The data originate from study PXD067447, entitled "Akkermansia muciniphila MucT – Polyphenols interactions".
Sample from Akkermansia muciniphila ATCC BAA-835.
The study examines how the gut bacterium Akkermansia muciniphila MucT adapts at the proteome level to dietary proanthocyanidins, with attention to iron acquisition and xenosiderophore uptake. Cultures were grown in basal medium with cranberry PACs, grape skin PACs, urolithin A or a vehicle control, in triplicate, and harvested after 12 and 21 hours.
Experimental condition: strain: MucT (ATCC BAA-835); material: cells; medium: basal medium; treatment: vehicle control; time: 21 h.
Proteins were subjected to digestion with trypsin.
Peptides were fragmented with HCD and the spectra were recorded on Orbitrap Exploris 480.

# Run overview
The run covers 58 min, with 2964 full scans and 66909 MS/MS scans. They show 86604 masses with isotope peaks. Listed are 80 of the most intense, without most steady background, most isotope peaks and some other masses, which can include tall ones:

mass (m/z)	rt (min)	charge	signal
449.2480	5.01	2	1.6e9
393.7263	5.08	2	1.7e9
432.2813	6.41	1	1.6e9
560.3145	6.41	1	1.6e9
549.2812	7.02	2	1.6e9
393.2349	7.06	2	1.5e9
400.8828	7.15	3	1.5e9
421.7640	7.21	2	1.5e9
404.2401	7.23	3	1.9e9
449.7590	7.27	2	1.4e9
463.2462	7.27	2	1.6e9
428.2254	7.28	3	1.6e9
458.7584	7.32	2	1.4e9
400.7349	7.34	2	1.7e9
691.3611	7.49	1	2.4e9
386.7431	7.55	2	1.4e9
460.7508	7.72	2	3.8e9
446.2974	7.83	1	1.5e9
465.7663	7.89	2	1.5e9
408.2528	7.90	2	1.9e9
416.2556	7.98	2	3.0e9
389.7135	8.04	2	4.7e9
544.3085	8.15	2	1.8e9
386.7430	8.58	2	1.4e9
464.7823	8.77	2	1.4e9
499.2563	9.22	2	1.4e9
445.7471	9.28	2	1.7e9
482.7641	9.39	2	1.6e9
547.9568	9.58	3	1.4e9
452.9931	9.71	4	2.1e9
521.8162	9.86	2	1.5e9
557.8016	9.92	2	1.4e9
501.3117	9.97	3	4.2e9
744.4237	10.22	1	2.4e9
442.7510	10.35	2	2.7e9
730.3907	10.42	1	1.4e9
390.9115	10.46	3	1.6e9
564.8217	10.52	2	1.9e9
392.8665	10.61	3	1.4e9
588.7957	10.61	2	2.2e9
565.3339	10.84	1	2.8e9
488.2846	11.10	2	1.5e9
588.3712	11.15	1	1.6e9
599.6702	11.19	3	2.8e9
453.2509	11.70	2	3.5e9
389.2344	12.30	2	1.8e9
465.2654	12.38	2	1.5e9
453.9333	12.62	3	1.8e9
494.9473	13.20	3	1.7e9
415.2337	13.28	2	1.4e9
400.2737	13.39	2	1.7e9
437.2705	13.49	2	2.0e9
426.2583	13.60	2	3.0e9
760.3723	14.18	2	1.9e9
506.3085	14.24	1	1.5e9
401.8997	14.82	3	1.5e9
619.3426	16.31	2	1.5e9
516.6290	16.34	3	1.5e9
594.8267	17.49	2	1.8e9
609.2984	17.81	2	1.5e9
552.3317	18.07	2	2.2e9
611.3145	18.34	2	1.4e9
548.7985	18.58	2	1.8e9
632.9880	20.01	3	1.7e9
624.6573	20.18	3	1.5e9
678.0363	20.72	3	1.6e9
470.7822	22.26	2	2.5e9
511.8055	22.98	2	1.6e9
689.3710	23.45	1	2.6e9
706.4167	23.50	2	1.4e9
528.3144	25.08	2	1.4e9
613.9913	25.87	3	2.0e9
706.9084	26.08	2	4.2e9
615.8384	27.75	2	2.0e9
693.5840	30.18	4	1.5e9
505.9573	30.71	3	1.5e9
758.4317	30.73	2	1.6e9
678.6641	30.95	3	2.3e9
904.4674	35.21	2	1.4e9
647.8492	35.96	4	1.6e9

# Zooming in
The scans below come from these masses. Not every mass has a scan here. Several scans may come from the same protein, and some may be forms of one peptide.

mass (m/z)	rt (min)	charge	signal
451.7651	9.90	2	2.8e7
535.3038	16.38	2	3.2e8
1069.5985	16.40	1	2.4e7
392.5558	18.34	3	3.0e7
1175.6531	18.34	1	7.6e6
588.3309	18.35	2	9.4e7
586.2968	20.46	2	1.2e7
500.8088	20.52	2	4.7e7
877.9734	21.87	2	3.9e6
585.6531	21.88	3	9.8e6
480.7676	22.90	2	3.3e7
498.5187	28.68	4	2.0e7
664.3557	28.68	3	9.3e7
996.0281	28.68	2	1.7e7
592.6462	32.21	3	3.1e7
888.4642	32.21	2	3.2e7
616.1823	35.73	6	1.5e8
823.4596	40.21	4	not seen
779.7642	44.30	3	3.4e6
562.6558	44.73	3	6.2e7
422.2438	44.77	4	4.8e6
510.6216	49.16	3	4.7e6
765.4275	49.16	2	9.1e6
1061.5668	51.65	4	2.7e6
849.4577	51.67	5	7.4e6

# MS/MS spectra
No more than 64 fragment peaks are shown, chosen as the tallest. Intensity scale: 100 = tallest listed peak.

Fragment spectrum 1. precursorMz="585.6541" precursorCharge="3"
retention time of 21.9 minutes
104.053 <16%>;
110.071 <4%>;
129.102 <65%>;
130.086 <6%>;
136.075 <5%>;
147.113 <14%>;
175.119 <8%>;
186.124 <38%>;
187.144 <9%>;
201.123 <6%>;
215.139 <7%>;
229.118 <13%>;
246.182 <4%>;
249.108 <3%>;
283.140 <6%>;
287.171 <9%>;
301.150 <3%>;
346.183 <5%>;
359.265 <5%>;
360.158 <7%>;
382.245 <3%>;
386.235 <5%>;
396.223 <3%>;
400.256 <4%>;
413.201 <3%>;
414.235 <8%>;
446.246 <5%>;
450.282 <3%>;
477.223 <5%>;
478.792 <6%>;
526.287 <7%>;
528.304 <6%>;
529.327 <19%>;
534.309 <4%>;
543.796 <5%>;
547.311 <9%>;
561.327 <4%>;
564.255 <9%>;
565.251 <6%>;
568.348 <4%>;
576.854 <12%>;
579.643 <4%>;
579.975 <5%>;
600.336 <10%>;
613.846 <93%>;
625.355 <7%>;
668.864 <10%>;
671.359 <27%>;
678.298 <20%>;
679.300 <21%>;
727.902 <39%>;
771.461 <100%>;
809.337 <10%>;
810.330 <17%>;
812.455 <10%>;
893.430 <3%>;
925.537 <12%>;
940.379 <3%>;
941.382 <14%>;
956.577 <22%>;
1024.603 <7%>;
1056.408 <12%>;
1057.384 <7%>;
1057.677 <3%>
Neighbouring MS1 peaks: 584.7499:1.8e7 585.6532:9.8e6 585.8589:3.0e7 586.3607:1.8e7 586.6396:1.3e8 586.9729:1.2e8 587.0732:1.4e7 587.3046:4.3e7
Fragment ions:
175.119 → y1
613.846 → y11++
671.359 → y12++
727.902 → y13++
528.304 → y14+++
547.311 → y15+++
301.150 → b3
414.235 → b4
283.140 → b3-H2O
396.223 → b4-H2O
579.643 → prec-H2O+++
579.975 → prec-NH3+++
Suggested sequence: DGKLDPVIGRASEIER
Reliability: high, 90%
Alternative assignments: none
Protein: ATPase AAA-2 domain protein (Amuc_0059, B2ULB6)
Apparently also in the isolation window: LTGKPLSDLVK (2+, m/z 585.86): y1 147.113, b2 215.139, y2 246.182, y3 359.265, b4 400.256, y5 561.327, y7 771.461, b8 812.455, b9 925.537, y9 956.577, b10 1024.603

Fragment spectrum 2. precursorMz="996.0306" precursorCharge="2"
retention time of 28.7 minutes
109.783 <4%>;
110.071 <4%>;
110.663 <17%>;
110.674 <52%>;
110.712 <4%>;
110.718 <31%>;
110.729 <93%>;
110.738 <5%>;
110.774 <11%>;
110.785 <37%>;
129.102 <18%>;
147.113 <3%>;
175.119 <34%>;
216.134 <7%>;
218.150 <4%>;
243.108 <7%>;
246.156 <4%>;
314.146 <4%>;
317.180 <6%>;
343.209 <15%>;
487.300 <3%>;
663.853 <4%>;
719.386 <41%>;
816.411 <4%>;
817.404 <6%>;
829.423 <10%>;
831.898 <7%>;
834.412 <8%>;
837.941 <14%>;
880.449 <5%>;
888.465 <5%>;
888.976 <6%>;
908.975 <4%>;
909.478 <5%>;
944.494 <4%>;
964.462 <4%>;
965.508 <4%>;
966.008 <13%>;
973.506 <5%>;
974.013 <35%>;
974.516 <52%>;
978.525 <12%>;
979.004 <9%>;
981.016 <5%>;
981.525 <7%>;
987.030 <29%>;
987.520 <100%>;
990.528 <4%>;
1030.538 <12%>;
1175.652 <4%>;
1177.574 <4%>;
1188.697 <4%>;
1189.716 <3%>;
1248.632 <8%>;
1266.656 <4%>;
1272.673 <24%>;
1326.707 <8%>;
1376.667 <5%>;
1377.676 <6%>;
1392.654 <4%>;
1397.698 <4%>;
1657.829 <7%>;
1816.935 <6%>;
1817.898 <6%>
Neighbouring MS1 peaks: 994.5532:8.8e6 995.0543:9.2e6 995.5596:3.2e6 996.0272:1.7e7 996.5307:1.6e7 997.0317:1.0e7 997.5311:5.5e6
Fragment ions:
175.119 → y1
246.156 → y2
487.300 → y4
719.386 → y6
834.412 → y7
837.941 → y15++
888.465 → y16++
216.134 → b2
317.180 → b3
1272.673 → b12
1816.935 → b17
908.975 → b17++
816.411 → y7-H2O
1177.574 → y10-NH3
1376.667 → y12-NH3
1657.829 → y15-NH3
829.423 → y15-NH3++
987.030 → prec-H2O++
987.520 → prec-NH3++
909.478 → b17++ isotope
1377.676 → y12-NH3 isotope
Suggested sequence: SKTPALQAFGRDMTQLAR
Reliability: high, 90%
Alternative assignments: none
Protein: ATPase AAA-2 domain protein (Amuc_0059, B2ULB6)

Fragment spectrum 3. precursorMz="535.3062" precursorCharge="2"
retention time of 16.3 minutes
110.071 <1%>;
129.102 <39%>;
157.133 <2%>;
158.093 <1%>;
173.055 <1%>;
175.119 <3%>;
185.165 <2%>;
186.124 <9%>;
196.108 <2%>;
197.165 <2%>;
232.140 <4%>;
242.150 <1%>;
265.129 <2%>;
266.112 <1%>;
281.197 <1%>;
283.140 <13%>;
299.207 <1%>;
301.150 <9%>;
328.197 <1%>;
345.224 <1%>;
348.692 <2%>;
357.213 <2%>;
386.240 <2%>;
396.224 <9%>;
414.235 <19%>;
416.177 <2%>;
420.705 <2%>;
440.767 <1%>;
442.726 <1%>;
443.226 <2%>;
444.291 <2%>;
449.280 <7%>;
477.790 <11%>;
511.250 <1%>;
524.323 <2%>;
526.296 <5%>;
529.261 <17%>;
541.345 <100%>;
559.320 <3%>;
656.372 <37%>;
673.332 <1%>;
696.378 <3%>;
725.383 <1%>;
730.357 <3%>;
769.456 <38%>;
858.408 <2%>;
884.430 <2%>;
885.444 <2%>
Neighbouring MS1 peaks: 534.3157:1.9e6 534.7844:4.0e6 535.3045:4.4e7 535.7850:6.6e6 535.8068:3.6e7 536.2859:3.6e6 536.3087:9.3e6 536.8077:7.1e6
Compared with scan 1, this peptide measures about 685.34 Da lighter. The peaks in common include scan 1's b3, b4 and y1.
Fragment ions:
175.119 → y1
232.140 → y2
345.224 → y3
444.291 → y4
541.345 → y5
656.372 → y6
769.456 → y7
449.280 → y8++
477.790 → y9++
173.055 → b2
301.150 → b3
414.235 → b4
529.261 → b5
725.383 → b7
158.093 → y1-NH3
328.197 → y3-NH3
524.323 → y5-NH3
440.767 → y8-NH3++
283.140 → b3-H2O
396.224 → b4-H2O
511.250 → b5-H2O
386.240 → a4
526.296 → prec-H2O++
186.124 → int(GK)
299.207 → int(GKL)
357.213 → int(KLD)
Suggested sequence: DGKLDPVIGR
Reliability: very high, 99%
Alternative assignments: none
Protein: ATPase AAA-2 domain protein (Amuc_0059, B2ULB6)

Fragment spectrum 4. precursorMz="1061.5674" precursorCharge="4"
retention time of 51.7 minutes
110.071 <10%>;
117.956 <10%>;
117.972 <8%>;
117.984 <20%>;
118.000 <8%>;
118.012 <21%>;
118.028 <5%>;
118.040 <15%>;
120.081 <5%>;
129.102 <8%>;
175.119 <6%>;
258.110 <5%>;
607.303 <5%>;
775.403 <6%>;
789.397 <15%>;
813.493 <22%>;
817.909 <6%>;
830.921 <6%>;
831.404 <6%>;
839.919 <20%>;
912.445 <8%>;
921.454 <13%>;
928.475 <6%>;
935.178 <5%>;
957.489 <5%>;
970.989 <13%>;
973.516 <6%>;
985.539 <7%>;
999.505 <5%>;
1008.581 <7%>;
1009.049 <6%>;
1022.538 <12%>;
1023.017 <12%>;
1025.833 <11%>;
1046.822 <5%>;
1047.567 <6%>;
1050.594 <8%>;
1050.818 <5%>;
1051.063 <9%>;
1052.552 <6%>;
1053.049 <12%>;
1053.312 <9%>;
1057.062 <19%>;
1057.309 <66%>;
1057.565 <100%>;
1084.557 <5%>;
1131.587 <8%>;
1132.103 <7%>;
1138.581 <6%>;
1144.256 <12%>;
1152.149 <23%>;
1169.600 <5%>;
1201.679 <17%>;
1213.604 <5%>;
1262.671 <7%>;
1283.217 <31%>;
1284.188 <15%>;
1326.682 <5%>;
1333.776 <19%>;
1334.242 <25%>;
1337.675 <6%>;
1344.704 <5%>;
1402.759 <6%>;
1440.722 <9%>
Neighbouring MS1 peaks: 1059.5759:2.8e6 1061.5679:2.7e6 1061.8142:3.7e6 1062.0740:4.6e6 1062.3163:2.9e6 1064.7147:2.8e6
Fragment ions:
175.119 → y1
813.493 → y8
985.539 → y10
1008.581 → y19++
1152.149 → y22++
1201.679 → y23++
1283.217 → y24++
935.178 → y26+++
1084.557 → b10
1213.604 → b11
607.303 → b11++
1326.682 → b12
1440.722 → b13
789.397 → b14++
839.919 → b15++
921.454 → b16++
970.989 → b17++
999.505 → b18++
1144.256 → b31+++
830.921 → b15-H2O++
831.404 → b15-NH3++
912.445 → b16-H2O++
1057.062 → prec-H2O++++
1057.309 → prec-NH3++++
258.110 → int(QE)
110.071 → H immonium
1057.565 → prec-NH3++++ isotope
Suggested sequence: VLAMANREAQELNHTYVGTEHLLLGLIRDGDGVAGQILR
Reliability: high, 90%
Alternative assignments: none
Protein: ATPase AAA-2 domain protein (Amuc_0059, B2ULB6)

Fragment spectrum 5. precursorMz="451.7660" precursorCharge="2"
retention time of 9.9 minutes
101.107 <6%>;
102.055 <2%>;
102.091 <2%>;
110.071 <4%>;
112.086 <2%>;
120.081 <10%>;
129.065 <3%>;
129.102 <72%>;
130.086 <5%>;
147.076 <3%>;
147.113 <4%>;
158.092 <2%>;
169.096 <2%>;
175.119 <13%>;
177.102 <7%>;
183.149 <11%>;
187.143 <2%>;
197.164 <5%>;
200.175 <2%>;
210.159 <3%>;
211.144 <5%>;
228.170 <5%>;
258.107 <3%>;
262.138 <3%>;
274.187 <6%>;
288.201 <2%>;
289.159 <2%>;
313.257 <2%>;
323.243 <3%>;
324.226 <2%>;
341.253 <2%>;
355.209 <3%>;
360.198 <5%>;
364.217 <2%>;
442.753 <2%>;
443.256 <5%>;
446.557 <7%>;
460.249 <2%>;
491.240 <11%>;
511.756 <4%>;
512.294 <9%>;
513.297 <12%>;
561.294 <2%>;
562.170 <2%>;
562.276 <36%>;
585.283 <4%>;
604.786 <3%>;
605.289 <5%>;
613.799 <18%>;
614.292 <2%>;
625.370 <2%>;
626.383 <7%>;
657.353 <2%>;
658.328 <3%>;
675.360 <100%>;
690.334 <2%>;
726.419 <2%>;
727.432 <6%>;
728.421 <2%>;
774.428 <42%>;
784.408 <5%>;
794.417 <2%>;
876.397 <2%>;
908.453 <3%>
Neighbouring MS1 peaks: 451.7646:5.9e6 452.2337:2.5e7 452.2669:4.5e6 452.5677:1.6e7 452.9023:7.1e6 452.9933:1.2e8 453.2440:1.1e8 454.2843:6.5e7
Fragment ions:
175.119 → y1
289.159 → y2
360.198 → y3
491.240 → y4
562.276 → y5
675.360 → y6
774.428 → y7
228.170 → b2
341.253 → b3
158.092 → y1-NH3
658.328 → y6-NH3
210.159 → b2-H2O
211.144 → b2-NH3
323.243 → b3-H2O
324.226 → b3-NH3
101.107 → a1
200.175 → a2
313.257 → a3
443.256 → prec-NH3++
112.086 → R-NH3 immonium
Suggested sequence: KVLAMANR
Reliability: very high, 99%
Alternative assignments: none
Protein: ATPase AAA-2 domain protein (Amuc_0059, B2ULB6)

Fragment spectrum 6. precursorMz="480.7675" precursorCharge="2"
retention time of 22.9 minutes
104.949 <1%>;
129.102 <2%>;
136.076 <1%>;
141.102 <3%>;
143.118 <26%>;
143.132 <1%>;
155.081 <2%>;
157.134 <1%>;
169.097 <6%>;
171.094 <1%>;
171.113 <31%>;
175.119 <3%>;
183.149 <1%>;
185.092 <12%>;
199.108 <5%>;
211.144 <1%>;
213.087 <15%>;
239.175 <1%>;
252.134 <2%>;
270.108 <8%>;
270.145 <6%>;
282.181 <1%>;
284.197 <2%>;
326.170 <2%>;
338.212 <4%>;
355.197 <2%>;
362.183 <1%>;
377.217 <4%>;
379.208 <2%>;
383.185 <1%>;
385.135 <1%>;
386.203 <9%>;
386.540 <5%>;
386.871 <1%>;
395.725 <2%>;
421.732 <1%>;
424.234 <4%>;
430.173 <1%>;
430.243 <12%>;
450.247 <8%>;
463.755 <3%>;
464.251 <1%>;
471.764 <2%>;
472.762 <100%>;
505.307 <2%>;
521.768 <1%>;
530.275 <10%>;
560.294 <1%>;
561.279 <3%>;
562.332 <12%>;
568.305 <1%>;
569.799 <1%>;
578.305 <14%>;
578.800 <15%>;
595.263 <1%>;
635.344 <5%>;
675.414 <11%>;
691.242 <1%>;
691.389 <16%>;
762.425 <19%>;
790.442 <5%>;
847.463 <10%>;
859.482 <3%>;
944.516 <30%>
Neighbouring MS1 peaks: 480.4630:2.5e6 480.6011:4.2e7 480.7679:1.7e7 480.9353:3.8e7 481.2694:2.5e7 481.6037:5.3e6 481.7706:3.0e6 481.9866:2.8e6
Fragment ions:
175.119 → y1
379.208 → y3
450.247 → y4
578.305 → y5
691.389 → y6
762.425 → y7
859.482 → y8
430.243 → y8++
199.108 → b2
270.145 → b3
362.183 → y3-NH3
561.279 → y5-NH3
421.732 → y8-NH3++
252.134 → b3-H2O
171.113 → a2
471.764 → prec-H2O++
282.181 → int(PAL)
Suggested sequence: TPALQAFGR
Reliability: very high, 99%
Alternative assignments: none
Protein: ATPase AAA-2 domain protein (Amuc_0059, B2ULB6)
Apparently also in the isolation window: AVLPDPGDLGKTTR (3+, m/z 480.60): b3 284.197, y3 377.217, y4 505.307, y5 562.332, y6 675.414, y7 790.442, y8 847.463, y9 944.516

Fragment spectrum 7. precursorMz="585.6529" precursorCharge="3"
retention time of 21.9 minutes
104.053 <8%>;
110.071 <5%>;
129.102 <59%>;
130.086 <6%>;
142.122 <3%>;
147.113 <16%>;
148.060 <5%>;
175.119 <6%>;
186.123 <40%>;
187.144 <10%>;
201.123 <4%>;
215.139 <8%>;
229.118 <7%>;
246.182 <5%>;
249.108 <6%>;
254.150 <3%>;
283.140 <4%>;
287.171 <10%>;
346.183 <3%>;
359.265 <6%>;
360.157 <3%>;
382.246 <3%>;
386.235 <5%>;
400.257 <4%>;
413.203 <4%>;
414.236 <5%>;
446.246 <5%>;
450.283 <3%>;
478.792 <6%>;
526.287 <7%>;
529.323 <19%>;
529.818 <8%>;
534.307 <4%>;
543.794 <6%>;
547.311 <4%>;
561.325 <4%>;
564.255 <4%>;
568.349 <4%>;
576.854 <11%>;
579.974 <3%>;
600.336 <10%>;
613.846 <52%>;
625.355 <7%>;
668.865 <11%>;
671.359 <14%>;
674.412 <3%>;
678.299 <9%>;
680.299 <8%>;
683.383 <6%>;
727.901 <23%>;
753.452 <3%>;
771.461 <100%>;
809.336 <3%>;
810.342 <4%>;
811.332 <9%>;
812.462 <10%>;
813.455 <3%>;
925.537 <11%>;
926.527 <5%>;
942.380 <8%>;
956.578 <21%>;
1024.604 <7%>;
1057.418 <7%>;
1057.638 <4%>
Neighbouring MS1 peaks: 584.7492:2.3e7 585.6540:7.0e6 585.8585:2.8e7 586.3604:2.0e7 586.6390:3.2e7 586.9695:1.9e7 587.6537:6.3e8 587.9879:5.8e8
Same precursor as scan 1 and at about the same time. The peaks in common include scan 1's b4, y1, y11++, y12++, y13++ and y15+++.
Fragment ions:
175.119 → y1
613.846 → y11++
671.359 → y12++
727.901 → y13++
547.311 → y15+++
414.236 → b4
283.140 → b3-H2O
579.974 → prec-NH3+++
Suggested sequence: DGKLDPVIGRASEIER
Reliability: high, 90%
Alternative assignments: none
Protein: ATPase AAA-2 domain protein (Amuc_0059, B2ULB6)
Apparently also in the isolation window: LTGKPLSDLVK (2+, m/z 585.86): y1 147.113, b2 215.139, y2 246.182, y3 359.265, b4 400.257, y5 561.325, y6 674.412, y7 771.461, b9 925.537, y9 956.578, b10 1024.604

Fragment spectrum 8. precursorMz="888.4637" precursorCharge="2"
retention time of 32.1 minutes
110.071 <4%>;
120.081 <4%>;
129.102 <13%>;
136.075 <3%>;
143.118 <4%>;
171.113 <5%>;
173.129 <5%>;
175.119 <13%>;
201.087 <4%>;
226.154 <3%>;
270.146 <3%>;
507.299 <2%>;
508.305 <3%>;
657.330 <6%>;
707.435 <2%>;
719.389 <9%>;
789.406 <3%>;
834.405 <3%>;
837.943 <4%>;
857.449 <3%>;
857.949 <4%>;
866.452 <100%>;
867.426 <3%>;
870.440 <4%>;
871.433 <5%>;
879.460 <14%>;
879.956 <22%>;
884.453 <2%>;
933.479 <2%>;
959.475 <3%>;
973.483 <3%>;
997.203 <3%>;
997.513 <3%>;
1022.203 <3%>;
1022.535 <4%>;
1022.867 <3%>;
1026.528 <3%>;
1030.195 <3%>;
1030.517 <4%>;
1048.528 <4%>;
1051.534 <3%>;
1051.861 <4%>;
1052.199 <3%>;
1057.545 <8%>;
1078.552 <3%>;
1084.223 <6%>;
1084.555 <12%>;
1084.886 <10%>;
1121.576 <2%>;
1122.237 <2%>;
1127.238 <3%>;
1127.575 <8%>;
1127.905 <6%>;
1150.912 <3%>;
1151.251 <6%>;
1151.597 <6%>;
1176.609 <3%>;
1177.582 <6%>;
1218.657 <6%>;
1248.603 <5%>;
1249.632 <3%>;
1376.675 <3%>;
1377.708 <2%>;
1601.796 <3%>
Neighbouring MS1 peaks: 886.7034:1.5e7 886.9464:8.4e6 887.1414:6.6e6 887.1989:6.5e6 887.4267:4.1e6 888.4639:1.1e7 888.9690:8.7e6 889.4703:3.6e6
Against scan 2, the neutral mass is about 215.13 Da lighter. Shared peaks include that scan's y1, y6, y7 and y15++. Shifted by that mass: that scan's b12 to 1057.545 (b10 here), b17 to 1601.796 (b15 here).
Fragment ions:
175.119 → y1
719.389 → y6
834.405 → y7
789.406 → y14++
837.943 → y15++
270.146 → b3
1057.545 → b10
1601.796 → b15
973.483 → y8-NH3
1030.517 → y9-NH3
1176.609 → y10-H2O
1177.582 → y10-NH3
1248.603 → y11-NH3
1376.675 → y12-NH3
171.113 → a2
879.460 → prec-H2O++
879.956 → prec-NH3++
120.081 → F immonium
Suggested sequence: TPALQAFGRDMTQLAR
Reliability: high, 90%
Alternative assignments: none
Protein: ATPase AAA-2 domain protein (Amuc_0059, B2ULB6)

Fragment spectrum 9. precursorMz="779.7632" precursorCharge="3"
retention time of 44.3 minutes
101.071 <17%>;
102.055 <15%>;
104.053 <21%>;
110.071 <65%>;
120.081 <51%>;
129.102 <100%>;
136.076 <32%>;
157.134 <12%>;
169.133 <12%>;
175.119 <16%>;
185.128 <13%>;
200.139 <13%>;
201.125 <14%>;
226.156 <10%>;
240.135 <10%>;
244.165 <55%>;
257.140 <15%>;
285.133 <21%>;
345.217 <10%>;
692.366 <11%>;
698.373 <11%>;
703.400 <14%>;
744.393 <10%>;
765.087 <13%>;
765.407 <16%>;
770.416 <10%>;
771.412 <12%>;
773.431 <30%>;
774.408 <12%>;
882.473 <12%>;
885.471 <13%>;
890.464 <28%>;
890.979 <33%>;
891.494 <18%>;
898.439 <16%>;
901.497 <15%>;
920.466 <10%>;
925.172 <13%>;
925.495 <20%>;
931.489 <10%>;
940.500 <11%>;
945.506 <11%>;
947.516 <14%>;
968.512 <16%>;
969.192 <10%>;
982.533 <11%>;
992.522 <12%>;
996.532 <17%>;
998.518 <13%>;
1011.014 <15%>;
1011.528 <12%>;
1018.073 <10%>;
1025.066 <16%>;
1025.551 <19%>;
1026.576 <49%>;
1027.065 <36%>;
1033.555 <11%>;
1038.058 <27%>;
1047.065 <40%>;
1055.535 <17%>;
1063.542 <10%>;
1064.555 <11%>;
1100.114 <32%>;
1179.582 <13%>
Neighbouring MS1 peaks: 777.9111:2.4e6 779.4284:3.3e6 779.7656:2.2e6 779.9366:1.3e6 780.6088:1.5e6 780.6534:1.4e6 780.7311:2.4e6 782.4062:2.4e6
Fragment ions:
244.165 → y2
345.217 → y3
1026.576 → y18++
1100.114 → y19++
285.133 → b2
890.464 → b15++
996.532 → b17++
1047.065 → b18++
129.102 → y1-H2O
226.156 → y2-H2O
1018.073 → y18-NH3++
931.489 → b16-NH3++
1038.058 → b18-H2O++
257.140 → a2
773.431 → prec-H2O+++
101.071 → Q immonium
102.055 → E immonium
110.071 → H immonium
120.081 → F immonium
Suggested sequence: HFGVDLEQARRELLDVLTPK via the M+1 peak
Reliability: moderate, 75%
Alternative assignments: none
Protein: ATPase AAA-2 domain protein (Amuc_0059, B2ULB6), if the peptide is right

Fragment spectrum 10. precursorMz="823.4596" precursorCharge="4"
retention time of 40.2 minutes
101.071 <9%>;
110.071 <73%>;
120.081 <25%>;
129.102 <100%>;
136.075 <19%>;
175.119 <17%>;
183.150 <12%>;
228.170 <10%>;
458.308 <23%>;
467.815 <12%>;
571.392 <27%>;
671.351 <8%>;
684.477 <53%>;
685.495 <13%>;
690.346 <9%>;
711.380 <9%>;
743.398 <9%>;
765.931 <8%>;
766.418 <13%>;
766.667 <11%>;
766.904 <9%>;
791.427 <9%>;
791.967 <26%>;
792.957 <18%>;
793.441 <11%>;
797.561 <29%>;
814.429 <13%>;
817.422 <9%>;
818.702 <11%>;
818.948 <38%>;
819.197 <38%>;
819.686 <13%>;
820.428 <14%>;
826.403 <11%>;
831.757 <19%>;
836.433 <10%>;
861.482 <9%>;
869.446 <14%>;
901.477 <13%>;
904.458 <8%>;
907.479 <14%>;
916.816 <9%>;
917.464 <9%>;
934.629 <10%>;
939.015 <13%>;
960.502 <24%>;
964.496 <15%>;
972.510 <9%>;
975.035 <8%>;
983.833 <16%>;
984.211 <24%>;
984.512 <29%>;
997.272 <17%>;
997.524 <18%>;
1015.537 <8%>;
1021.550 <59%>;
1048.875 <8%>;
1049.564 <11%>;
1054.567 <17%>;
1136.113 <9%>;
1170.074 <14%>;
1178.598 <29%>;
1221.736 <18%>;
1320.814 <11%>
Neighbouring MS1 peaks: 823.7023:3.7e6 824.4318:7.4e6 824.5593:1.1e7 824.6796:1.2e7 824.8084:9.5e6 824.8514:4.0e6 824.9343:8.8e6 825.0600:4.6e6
Fragment ions:
175.119 → y1
458.308 → y4
571.392 → y5
684.477 → y6
797.561 → y7
934.629 → y8
467.815 → y8++
1221.736 → y11
1320.814 → y12
792.957 → y14++
861.482 → y15++
975.035 → y17++
983.833 → y26+++
1021.550 → y27+++
1054.567 → y28+++
228.170 → b2
671.351 → b12++
690.346 → b18+++
1178.598 → b21++
831.757 → b22+++
869.446 → b23+++
711.380 → b7-NH3
1170.074 → b21-NH3++
818.702 → prec-H2O++++
818.948 → prec-NH3++++
101.071 → Q immonium
110.071 → H immonium
136.075 → Y immonium
819.197 → prec-NH3++++ isotope
Suggested sequence: KVLAMANREAQELNHTYVGTEHLLLGLIR via the M+1 peak
Reliability: moderate, 75%
Alternative assignments: KVLAMANREAQELN(deam)HTYVGTEHLLLGLIR - very low, 10%
Either deamidation, or the instrument picked a heavier isotope.
Protein: ATPase AAA-2 domain protein (Amuc_0059, B2ULB6)

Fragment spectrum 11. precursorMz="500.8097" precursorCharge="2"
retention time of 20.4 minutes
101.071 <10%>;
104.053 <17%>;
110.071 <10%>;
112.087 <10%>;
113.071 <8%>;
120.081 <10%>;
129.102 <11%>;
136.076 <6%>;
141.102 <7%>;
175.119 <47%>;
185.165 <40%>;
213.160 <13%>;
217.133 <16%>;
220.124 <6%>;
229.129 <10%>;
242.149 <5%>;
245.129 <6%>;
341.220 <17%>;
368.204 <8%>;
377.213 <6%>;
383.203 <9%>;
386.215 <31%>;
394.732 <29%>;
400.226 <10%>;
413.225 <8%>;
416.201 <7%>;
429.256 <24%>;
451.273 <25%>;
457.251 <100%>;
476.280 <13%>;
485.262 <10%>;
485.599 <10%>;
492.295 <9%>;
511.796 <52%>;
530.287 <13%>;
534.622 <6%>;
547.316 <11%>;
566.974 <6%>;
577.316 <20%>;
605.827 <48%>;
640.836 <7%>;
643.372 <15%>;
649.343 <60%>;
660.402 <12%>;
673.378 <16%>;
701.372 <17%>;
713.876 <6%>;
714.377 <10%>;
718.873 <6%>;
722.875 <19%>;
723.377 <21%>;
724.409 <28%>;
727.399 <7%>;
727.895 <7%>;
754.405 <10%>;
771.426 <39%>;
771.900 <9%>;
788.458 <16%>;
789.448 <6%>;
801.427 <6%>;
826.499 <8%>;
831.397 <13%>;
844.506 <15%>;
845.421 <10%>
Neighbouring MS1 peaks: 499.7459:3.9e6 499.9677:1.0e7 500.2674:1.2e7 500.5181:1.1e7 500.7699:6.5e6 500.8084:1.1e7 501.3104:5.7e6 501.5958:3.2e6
Fragment ions:
175.119 → y1
547.316 → y4
660.402 → y5
788.458 → y6
394.732 → y6++
451.273 → y7++
213.160 → b2
341.220 → b3
826.499 → b7
530.287 → y4-NH3
643.372 → y5-NH3
771.426 → y6-NH3
386.215 → y6-NH3++
185.165 → a2
492.295 → prec-NH3++
101.071 → Q immonium
112.087 → R-NH3 immonium
Suggested sequence: VIQILCRR
Reliability: very high, 99%
Alternative assignments: none
Protein: ATPase AAA-2 domain protein (Amuc_0059, B2ULB6)

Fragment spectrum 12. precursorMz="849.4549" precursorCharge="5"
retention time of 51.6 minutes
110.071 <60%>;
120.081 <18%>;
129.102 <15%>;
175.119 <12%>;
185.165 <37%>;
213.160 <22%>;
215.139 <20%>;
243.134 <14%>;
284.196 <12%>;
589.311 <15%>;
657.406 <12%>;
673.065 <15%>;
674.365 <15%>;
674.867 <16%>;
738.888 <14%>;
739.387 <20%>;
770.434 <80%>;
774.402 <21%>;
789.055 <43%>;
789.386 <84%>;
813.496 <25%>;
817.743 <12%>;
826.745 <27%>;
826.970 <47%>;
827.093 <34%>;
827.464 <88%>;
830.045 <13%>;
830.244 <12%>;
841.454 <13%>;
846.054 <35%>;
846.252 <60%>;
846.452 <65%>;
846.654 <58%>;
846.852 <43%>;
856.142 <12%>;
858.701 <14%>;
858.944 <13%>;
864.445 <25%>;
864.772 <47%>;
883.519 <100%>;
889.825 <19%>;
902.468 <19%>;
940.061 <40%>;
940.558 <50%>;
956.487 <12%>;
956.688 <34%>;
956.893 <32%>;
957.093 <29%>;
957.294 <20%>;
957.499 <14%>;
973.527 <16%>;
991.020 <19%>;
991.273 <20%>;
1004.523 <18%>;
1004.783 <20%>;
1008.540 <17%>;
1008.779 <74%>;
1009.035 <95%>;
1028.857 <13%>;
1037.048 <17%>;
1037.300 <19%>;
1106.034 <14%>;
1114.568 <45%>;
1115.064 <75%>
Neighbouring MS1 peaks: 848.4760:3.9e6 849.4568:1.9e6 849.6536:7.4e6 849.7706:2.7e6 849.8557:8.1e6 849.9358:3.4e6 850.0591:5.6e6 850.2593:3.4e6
Same neutral mass as scan 4, in a different charge state and at about the same time. Shared peaks include that scan's b14++, y1 and y8.
Fragment ions:
175.119 → y1
657.406 → y6
813.496 → y8
770.434 → y15++
826.970 → y16++
883.519 → y17++
940.061 → y18++
213.160 → b2
284.196 → b3
956.487 → b9
789.386 → b14++
789.055 → b21+++
826.745 → b22+++
864.445 → b23+++
739.387 → b7-NH3
1106.034 → b20-NH3++
185.165 → a2
846.054 → prec-NH3^5
110.071 → H immonium
827.464 → y16++ isotope
846.252 → prec-NH3^5 isotope
846.452 → prec-NH3^5 2nd isotope
846.654 → prec-NH3^5 3rd isotope
864.772 → b23+++ isotope
940.558 → y18++ isotope
Suggested sequence: VLAMANREAQELNHTYVGTEHLLLGLIRDGDGVAGQILR
Reliability: high, 90%
Alternative assignments: none
Protein: ATPase AAA-2 domain protein (Amuc_0059, B2ULB6)

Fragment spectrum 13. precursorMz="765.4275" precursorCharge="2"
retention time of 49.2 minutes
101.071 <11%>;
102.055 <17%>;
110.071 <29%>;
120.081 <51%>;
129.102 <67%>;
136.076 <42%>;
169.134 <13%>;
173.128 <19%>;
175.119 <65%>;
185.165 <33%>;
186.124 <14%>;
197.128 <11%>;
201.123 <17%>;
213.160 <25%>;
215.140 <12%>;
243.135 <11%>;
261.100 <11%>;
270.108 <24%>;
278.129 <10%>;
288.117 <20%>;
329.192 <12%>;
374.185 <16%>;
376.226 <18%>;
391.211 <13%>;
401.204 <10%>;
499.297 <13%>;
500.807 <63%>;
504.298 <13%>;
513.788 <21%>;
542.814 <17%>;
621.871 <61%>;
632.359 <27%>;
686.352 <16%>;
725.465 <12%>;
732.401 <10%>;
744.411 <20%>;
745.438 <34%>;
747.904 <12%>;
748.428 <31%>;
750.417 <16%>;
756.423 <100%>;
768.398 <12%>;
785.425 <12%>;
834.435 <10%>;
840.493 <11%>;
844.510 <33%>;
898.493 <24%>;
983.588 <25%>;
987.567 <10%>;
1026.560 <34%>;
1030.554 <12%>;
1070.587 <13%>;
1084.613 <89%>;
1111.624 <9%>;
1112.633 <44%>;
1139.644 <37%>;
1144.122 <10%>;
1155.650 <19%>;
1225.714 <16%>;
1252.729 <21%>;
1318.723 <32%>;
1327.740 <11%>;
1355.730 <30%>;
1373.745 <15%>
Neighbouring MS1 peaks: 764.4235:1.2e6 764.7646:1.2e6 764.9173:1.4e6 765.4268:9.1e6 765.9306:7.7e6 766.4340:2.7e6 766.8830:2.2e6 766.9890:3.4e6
Fragment ions:
175.119 → y1
278.129 → y2
391.211 → y3
504.298 → y4
632.359 → y5
745.438 → y6
844.510 → y7
500.807 → y8++
621.871 → y10++
288.117 → b3
401.204 → b4
686.352 → b6
785.425 → b7
898.493 → b8
1026.560 → b9
513.788 → b9++
1139.644 → b10
1252.729 → b11
1355.730 → b12
261.100 → y2-NH3
374.185 → y3-NH3
983.588 → y8-NH3
1111.624 → y9-H2O
1112.633 → y9-NH3
1225.714 → y10-NH3
270.108 → b3-H2O
768.398 → b7-NH3
1327.740 → a12
756.423 → prec-H2O++
215.140 → int(EI-CO)
243.135 → int(EI)
101.071 → Q immonium
102.055 → E immonium
Suggested sequence: ASEIERVIQILCR
Reliability: very high, 99%
Alternative assignments: none
Protein: ATPase AAA-2 domain protein (Amuc_0059, B2ULB6)
Apparently also in the isolation window: VIYAPFDLLGLPGR (2+, m/z 765.94): b2 213.160, y3 329.192, b3 376.226, y5 499.297, y7 725.465, y8 840.493, y9 987.567, y10 1084.613, y11 1155.650, y12 1318.723

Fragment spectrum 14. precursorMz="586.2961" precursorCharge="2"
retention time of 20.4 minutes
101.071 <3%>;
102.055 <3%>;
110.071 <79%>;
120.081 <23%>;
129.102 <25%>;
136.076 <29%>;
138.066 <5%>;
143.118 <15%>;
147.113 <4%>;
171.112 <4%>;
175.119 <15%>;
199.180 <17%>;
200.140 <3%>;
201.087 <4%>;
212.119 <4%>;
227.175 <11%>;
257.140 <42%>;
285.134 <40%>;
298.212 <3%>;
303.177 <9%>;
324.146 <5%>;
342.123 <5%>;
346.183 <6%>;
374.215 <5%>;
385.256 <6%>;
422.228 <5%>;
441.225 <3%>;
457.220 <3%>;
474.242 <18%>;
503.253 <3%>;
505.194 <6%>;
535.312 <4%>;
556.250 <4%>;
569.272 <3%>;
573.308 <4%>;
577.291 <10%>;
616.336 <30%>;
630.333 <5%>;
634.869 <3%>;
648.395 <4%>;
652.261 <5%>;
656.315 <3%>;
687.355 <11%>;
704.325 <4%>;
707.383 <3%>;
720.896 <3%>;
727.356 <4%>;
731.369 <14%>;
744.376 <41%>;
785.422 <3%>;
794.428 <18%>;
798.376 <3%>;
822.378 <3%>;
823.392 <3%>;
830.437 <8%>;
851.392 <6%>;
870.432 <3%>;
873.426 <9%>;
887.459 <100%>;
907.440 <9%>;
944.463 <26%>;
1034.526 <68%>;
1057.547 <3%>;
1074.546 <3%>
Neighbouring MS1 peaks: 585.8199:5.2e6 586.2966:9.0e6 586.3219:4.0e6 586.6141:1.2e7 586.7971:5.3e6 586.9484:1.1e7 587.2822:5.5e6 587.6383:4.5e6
Fragment ions:
175.119 → y1
374.215 → y3
503.253 → y4
616.336 → y5
731.369 → y6
830.437 → y7
887.459 → y8
1034.526 → y9
285.134 → b2
441.225 → b4
556.250 → b5
798.376 → b7
870.432 → y8-NH3
324.146 → b3-H2O
257.140 → a2
577.291 → prec-H2O++
101.071 → Q immonium
102.055 → E immonium
110.071 → H immonium
120.081 → F immonium
Suggested sequence: HFGVDLEQAR
Reliability: very high, 98%
Alternative assignments: none
Protein: ATPase AAA-2 domain protein (Amuc_0059, B2ULB6)
Apparently also in the isolation window: AKPDEYFYGGGVQNGR (3+, m/z 586.61): b2 200.140, y3 346.183, y4 474.242, y5 573.308, y6 630.333, y7 687.355, b6 704.325, y8 744.376, b7 851.392, y9 907.440

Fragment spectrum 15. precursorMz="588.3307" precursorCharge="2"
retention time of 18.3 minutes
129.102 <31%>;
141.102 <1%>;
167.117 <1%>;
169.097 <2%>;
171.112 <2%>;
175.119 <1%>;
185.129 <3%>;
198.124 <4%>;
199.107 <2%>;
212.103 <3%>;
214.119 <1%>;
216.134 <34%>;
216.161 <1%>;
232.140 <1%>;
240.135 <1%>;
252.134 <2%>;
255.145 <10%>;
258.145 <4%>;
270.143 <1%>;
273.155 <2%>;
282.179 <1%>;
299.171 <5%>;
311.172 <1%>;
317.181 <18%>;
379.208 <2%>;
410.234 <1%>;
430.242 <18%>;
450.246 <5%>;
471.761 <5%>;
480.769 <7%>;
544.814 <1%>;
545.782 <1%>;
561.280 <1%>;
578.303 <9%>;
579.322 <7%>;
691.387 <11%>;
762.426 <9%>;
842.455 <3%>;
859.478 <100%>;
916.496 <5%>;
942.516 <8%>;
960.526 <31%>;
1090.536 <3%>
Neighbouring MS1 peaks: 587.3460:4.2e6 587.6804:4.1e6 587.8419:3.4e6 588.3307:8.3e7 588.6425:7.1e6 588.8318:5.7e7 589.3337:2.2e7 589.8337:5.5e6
Against scan 6, this peptide measures about 215.13 Da heavier. Recurring here: scan 6's y1, y3, y4, y5, y6, y7, y8 and y8++.
Fragment ions:
175.119 → y1
232.140 → y2
379.208 → y3
450.246 → y4
578.303 → y5
691.387 → y6
762.426 → y7
859.478 → y8
430.242 → y8++
960.526 → y9
480.769 → y9++
544.814 → y10++
216.134 → b2
317.181 → b3
561.280 → y5-NH3
842.455 → y8-NH3
942.516 → y9-H2O
471.761 → y9-H2O++
198.124 → b2-H2O
199.107 → b2-NH3
299.171 → b3-H2O
579.322 → prec-H2O++
141.102 → int(PA-CO)
169.097 → int(PA)
185.129 → int(AL)
252.134 → int(TPA-H2O)
270.143 → int(TPA)
282.179 → int(PAL)
Suggested sequence: SKTPALQAFGR
Reliability: very high, 99%
Alternative assignments: none
Protein: ATPase AAA-2 domain protein (Amuc_0059, B2ULB6)

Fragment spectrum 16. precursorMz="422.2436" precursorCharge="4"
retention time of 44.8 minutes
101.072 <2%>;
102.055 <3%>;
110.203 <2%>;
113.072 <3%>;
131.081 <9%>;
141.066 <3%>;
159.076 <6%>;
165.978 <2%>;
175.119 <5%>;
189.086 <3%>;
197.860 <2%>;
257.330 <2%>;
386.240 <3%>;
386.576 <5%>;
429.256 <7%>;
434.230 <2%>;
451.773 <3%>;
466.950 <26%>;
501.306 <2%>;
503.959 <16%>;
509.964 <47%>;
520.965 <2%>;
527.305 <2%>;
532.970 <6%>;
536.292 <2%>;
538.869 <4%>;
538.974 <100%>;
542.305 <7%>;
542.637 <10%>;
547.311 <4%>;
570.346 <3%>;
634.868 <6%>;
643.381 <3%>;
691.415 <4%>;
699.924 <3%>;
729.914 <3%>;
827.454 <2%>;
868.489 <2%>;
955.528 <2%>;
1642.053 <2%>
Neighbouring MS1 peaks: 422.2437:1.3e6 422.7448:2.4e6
Against scan 13, the neutral mass is about 156.10 Da heavier. Shared peaks include that scan's y1. Shifted by that mass, divided by the ion's charge: that scan's y2 to 434.230 (y3 here), y3 to 547.311 (y4 here), y10++ to 699.924 (y11++ here).
Fragment ions:
175.119 → y1
434.230 → y3
547.311 → y4
386.240 → y9+++
643.381 → y10++
429.256 → y10+++
699.924 → y11++
466.950 → y11+++
509.964 → y12+++
538.974 → y13+++
159.076 → b2
570.346 → y9-NH3++
634.868 → y10-NH3++
691.415 → y11-NH3++
141.066 → b2-H2O
131.081 → a2
101.072 → Q immonium
102.055 → E immonium
Suggested sequence: ASEIERVIQILCRR
Reliability: very high, 99%
Alternative assignments: none
Protein: ATPase AAA-2 domain protein (Amuc_0059, B2ULB6)

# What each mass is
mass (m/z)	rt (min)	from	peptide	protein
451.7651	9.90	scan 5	KVLAMANR	ATPase AAA-2 domain protein (B2ULB6)
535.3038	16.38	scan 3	DGKLDPVIGR	ATPase AAA-2 domain protein (B2ULB6)
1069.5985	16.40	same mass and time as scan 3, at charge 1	DGKLDPVIGR	ATPase AAA-2 domain protein (B2ULB6)
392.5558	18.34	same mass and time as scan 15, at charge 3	SKTPALQAFGR	ATPase AAA-2 domain protein (B2ULB6)
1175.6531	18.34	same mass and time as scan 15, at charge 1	SKTPALQAFGR	ATPase AAA-2 domain protein (B2ULB6)
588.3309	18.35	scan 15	SKTPALQAFGR	ATPase AAA-2 domain protein (B2ULB6)
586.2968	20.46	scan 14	HFGVDLEQAR	ATPase AAA-2 domain protein (B2ULB6)
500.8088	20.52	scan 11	VIQILCRR	ATPase AAA-2 domain protein (B2ULB6)
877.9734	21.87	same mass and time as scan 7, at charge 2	DGKLDPVIGRASEIER	ATPase AAA-2 domain protein (B2ULB6)
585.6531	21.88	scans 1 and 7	DGKLDPVIGRASEIER	ATPase AAA-2 domain protein (B2ULB6)
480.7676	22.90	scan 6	TPALQAFGR	ATPase AAA-2 domain protein (B2ULB6)
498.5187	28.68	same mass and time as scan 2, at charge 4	SKTPALQAFGRDMTQLAR	ATPase AAA-2 domain protein (B2ULB6)
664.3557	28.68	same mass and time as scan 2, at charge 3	SKTPALQAFGRDMTQLAR	ATPase AAA-2 domain protein (B2ULB6)
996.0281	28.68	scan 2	SKTPALQAFGRDMTQLAR	ATPase AAA-2 domain protein (B2ULB6)
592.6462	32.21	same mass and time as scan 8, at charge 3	TPALQAFGRDMTQLAR	ATPase AAA-2 domain protein (B2ULB6)
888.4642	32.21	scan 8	TPALQAFGRDMTQLAR	ATPase AAA-2 domain protein (B2ULB6)
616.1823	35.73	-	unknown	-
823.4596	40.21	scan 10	KVLAMANREAQELNHTYVGTEHLLLGLIR via the M+1 peak (uncertain)	ATPase AAA-2 domain protein (B2ULB6)
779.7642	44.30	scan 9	HFGVDLEQARRELLDVLTPK via the M+1 peak (uncertain)	ATPase AAA-2 domain protein (B2ULB6), if the peptide is right
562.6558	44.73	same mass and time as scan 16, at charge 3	ASEIERVIQILCRR	ATPase AAA-2 domain protein (B2ULB6)
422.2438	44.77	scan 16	ASEIERVIQILCRR	ATPase AAA-2 domain protein (B2ULB6)
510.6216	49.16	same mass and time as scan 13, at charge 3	ASEIERVIQILCR	ATPase AAA-2 domain protein (B2ULB6)
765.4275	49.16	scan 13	ASEIERVIQILCR	ATPase AAA-2 domain protein (B2ULB6)
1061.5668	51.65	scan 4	VLAMANREAQELNHTYVGTEHLLLGLIRDGDGVAGQILR	ATPase AAA-2 domain protein (B2ULB6)
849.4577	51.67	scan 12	VLAMANREAQELNHTYVGTEHLLLGLIRDGDGVAGQILR	ATPase AAA-2 domain protein (B2ULB6)

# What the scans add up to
- Scans 1, 2, 3, 4, 5, 6, 7, 8, 10, 11, 12, 13, 14, 15 and 16: 13 peptides of ATPase AAA-2 domain protein (Amuc_0059, B2ULB6). These scans cover residues 86-135 and 187-228 of its 860 residues. Scan 9 may belong here too.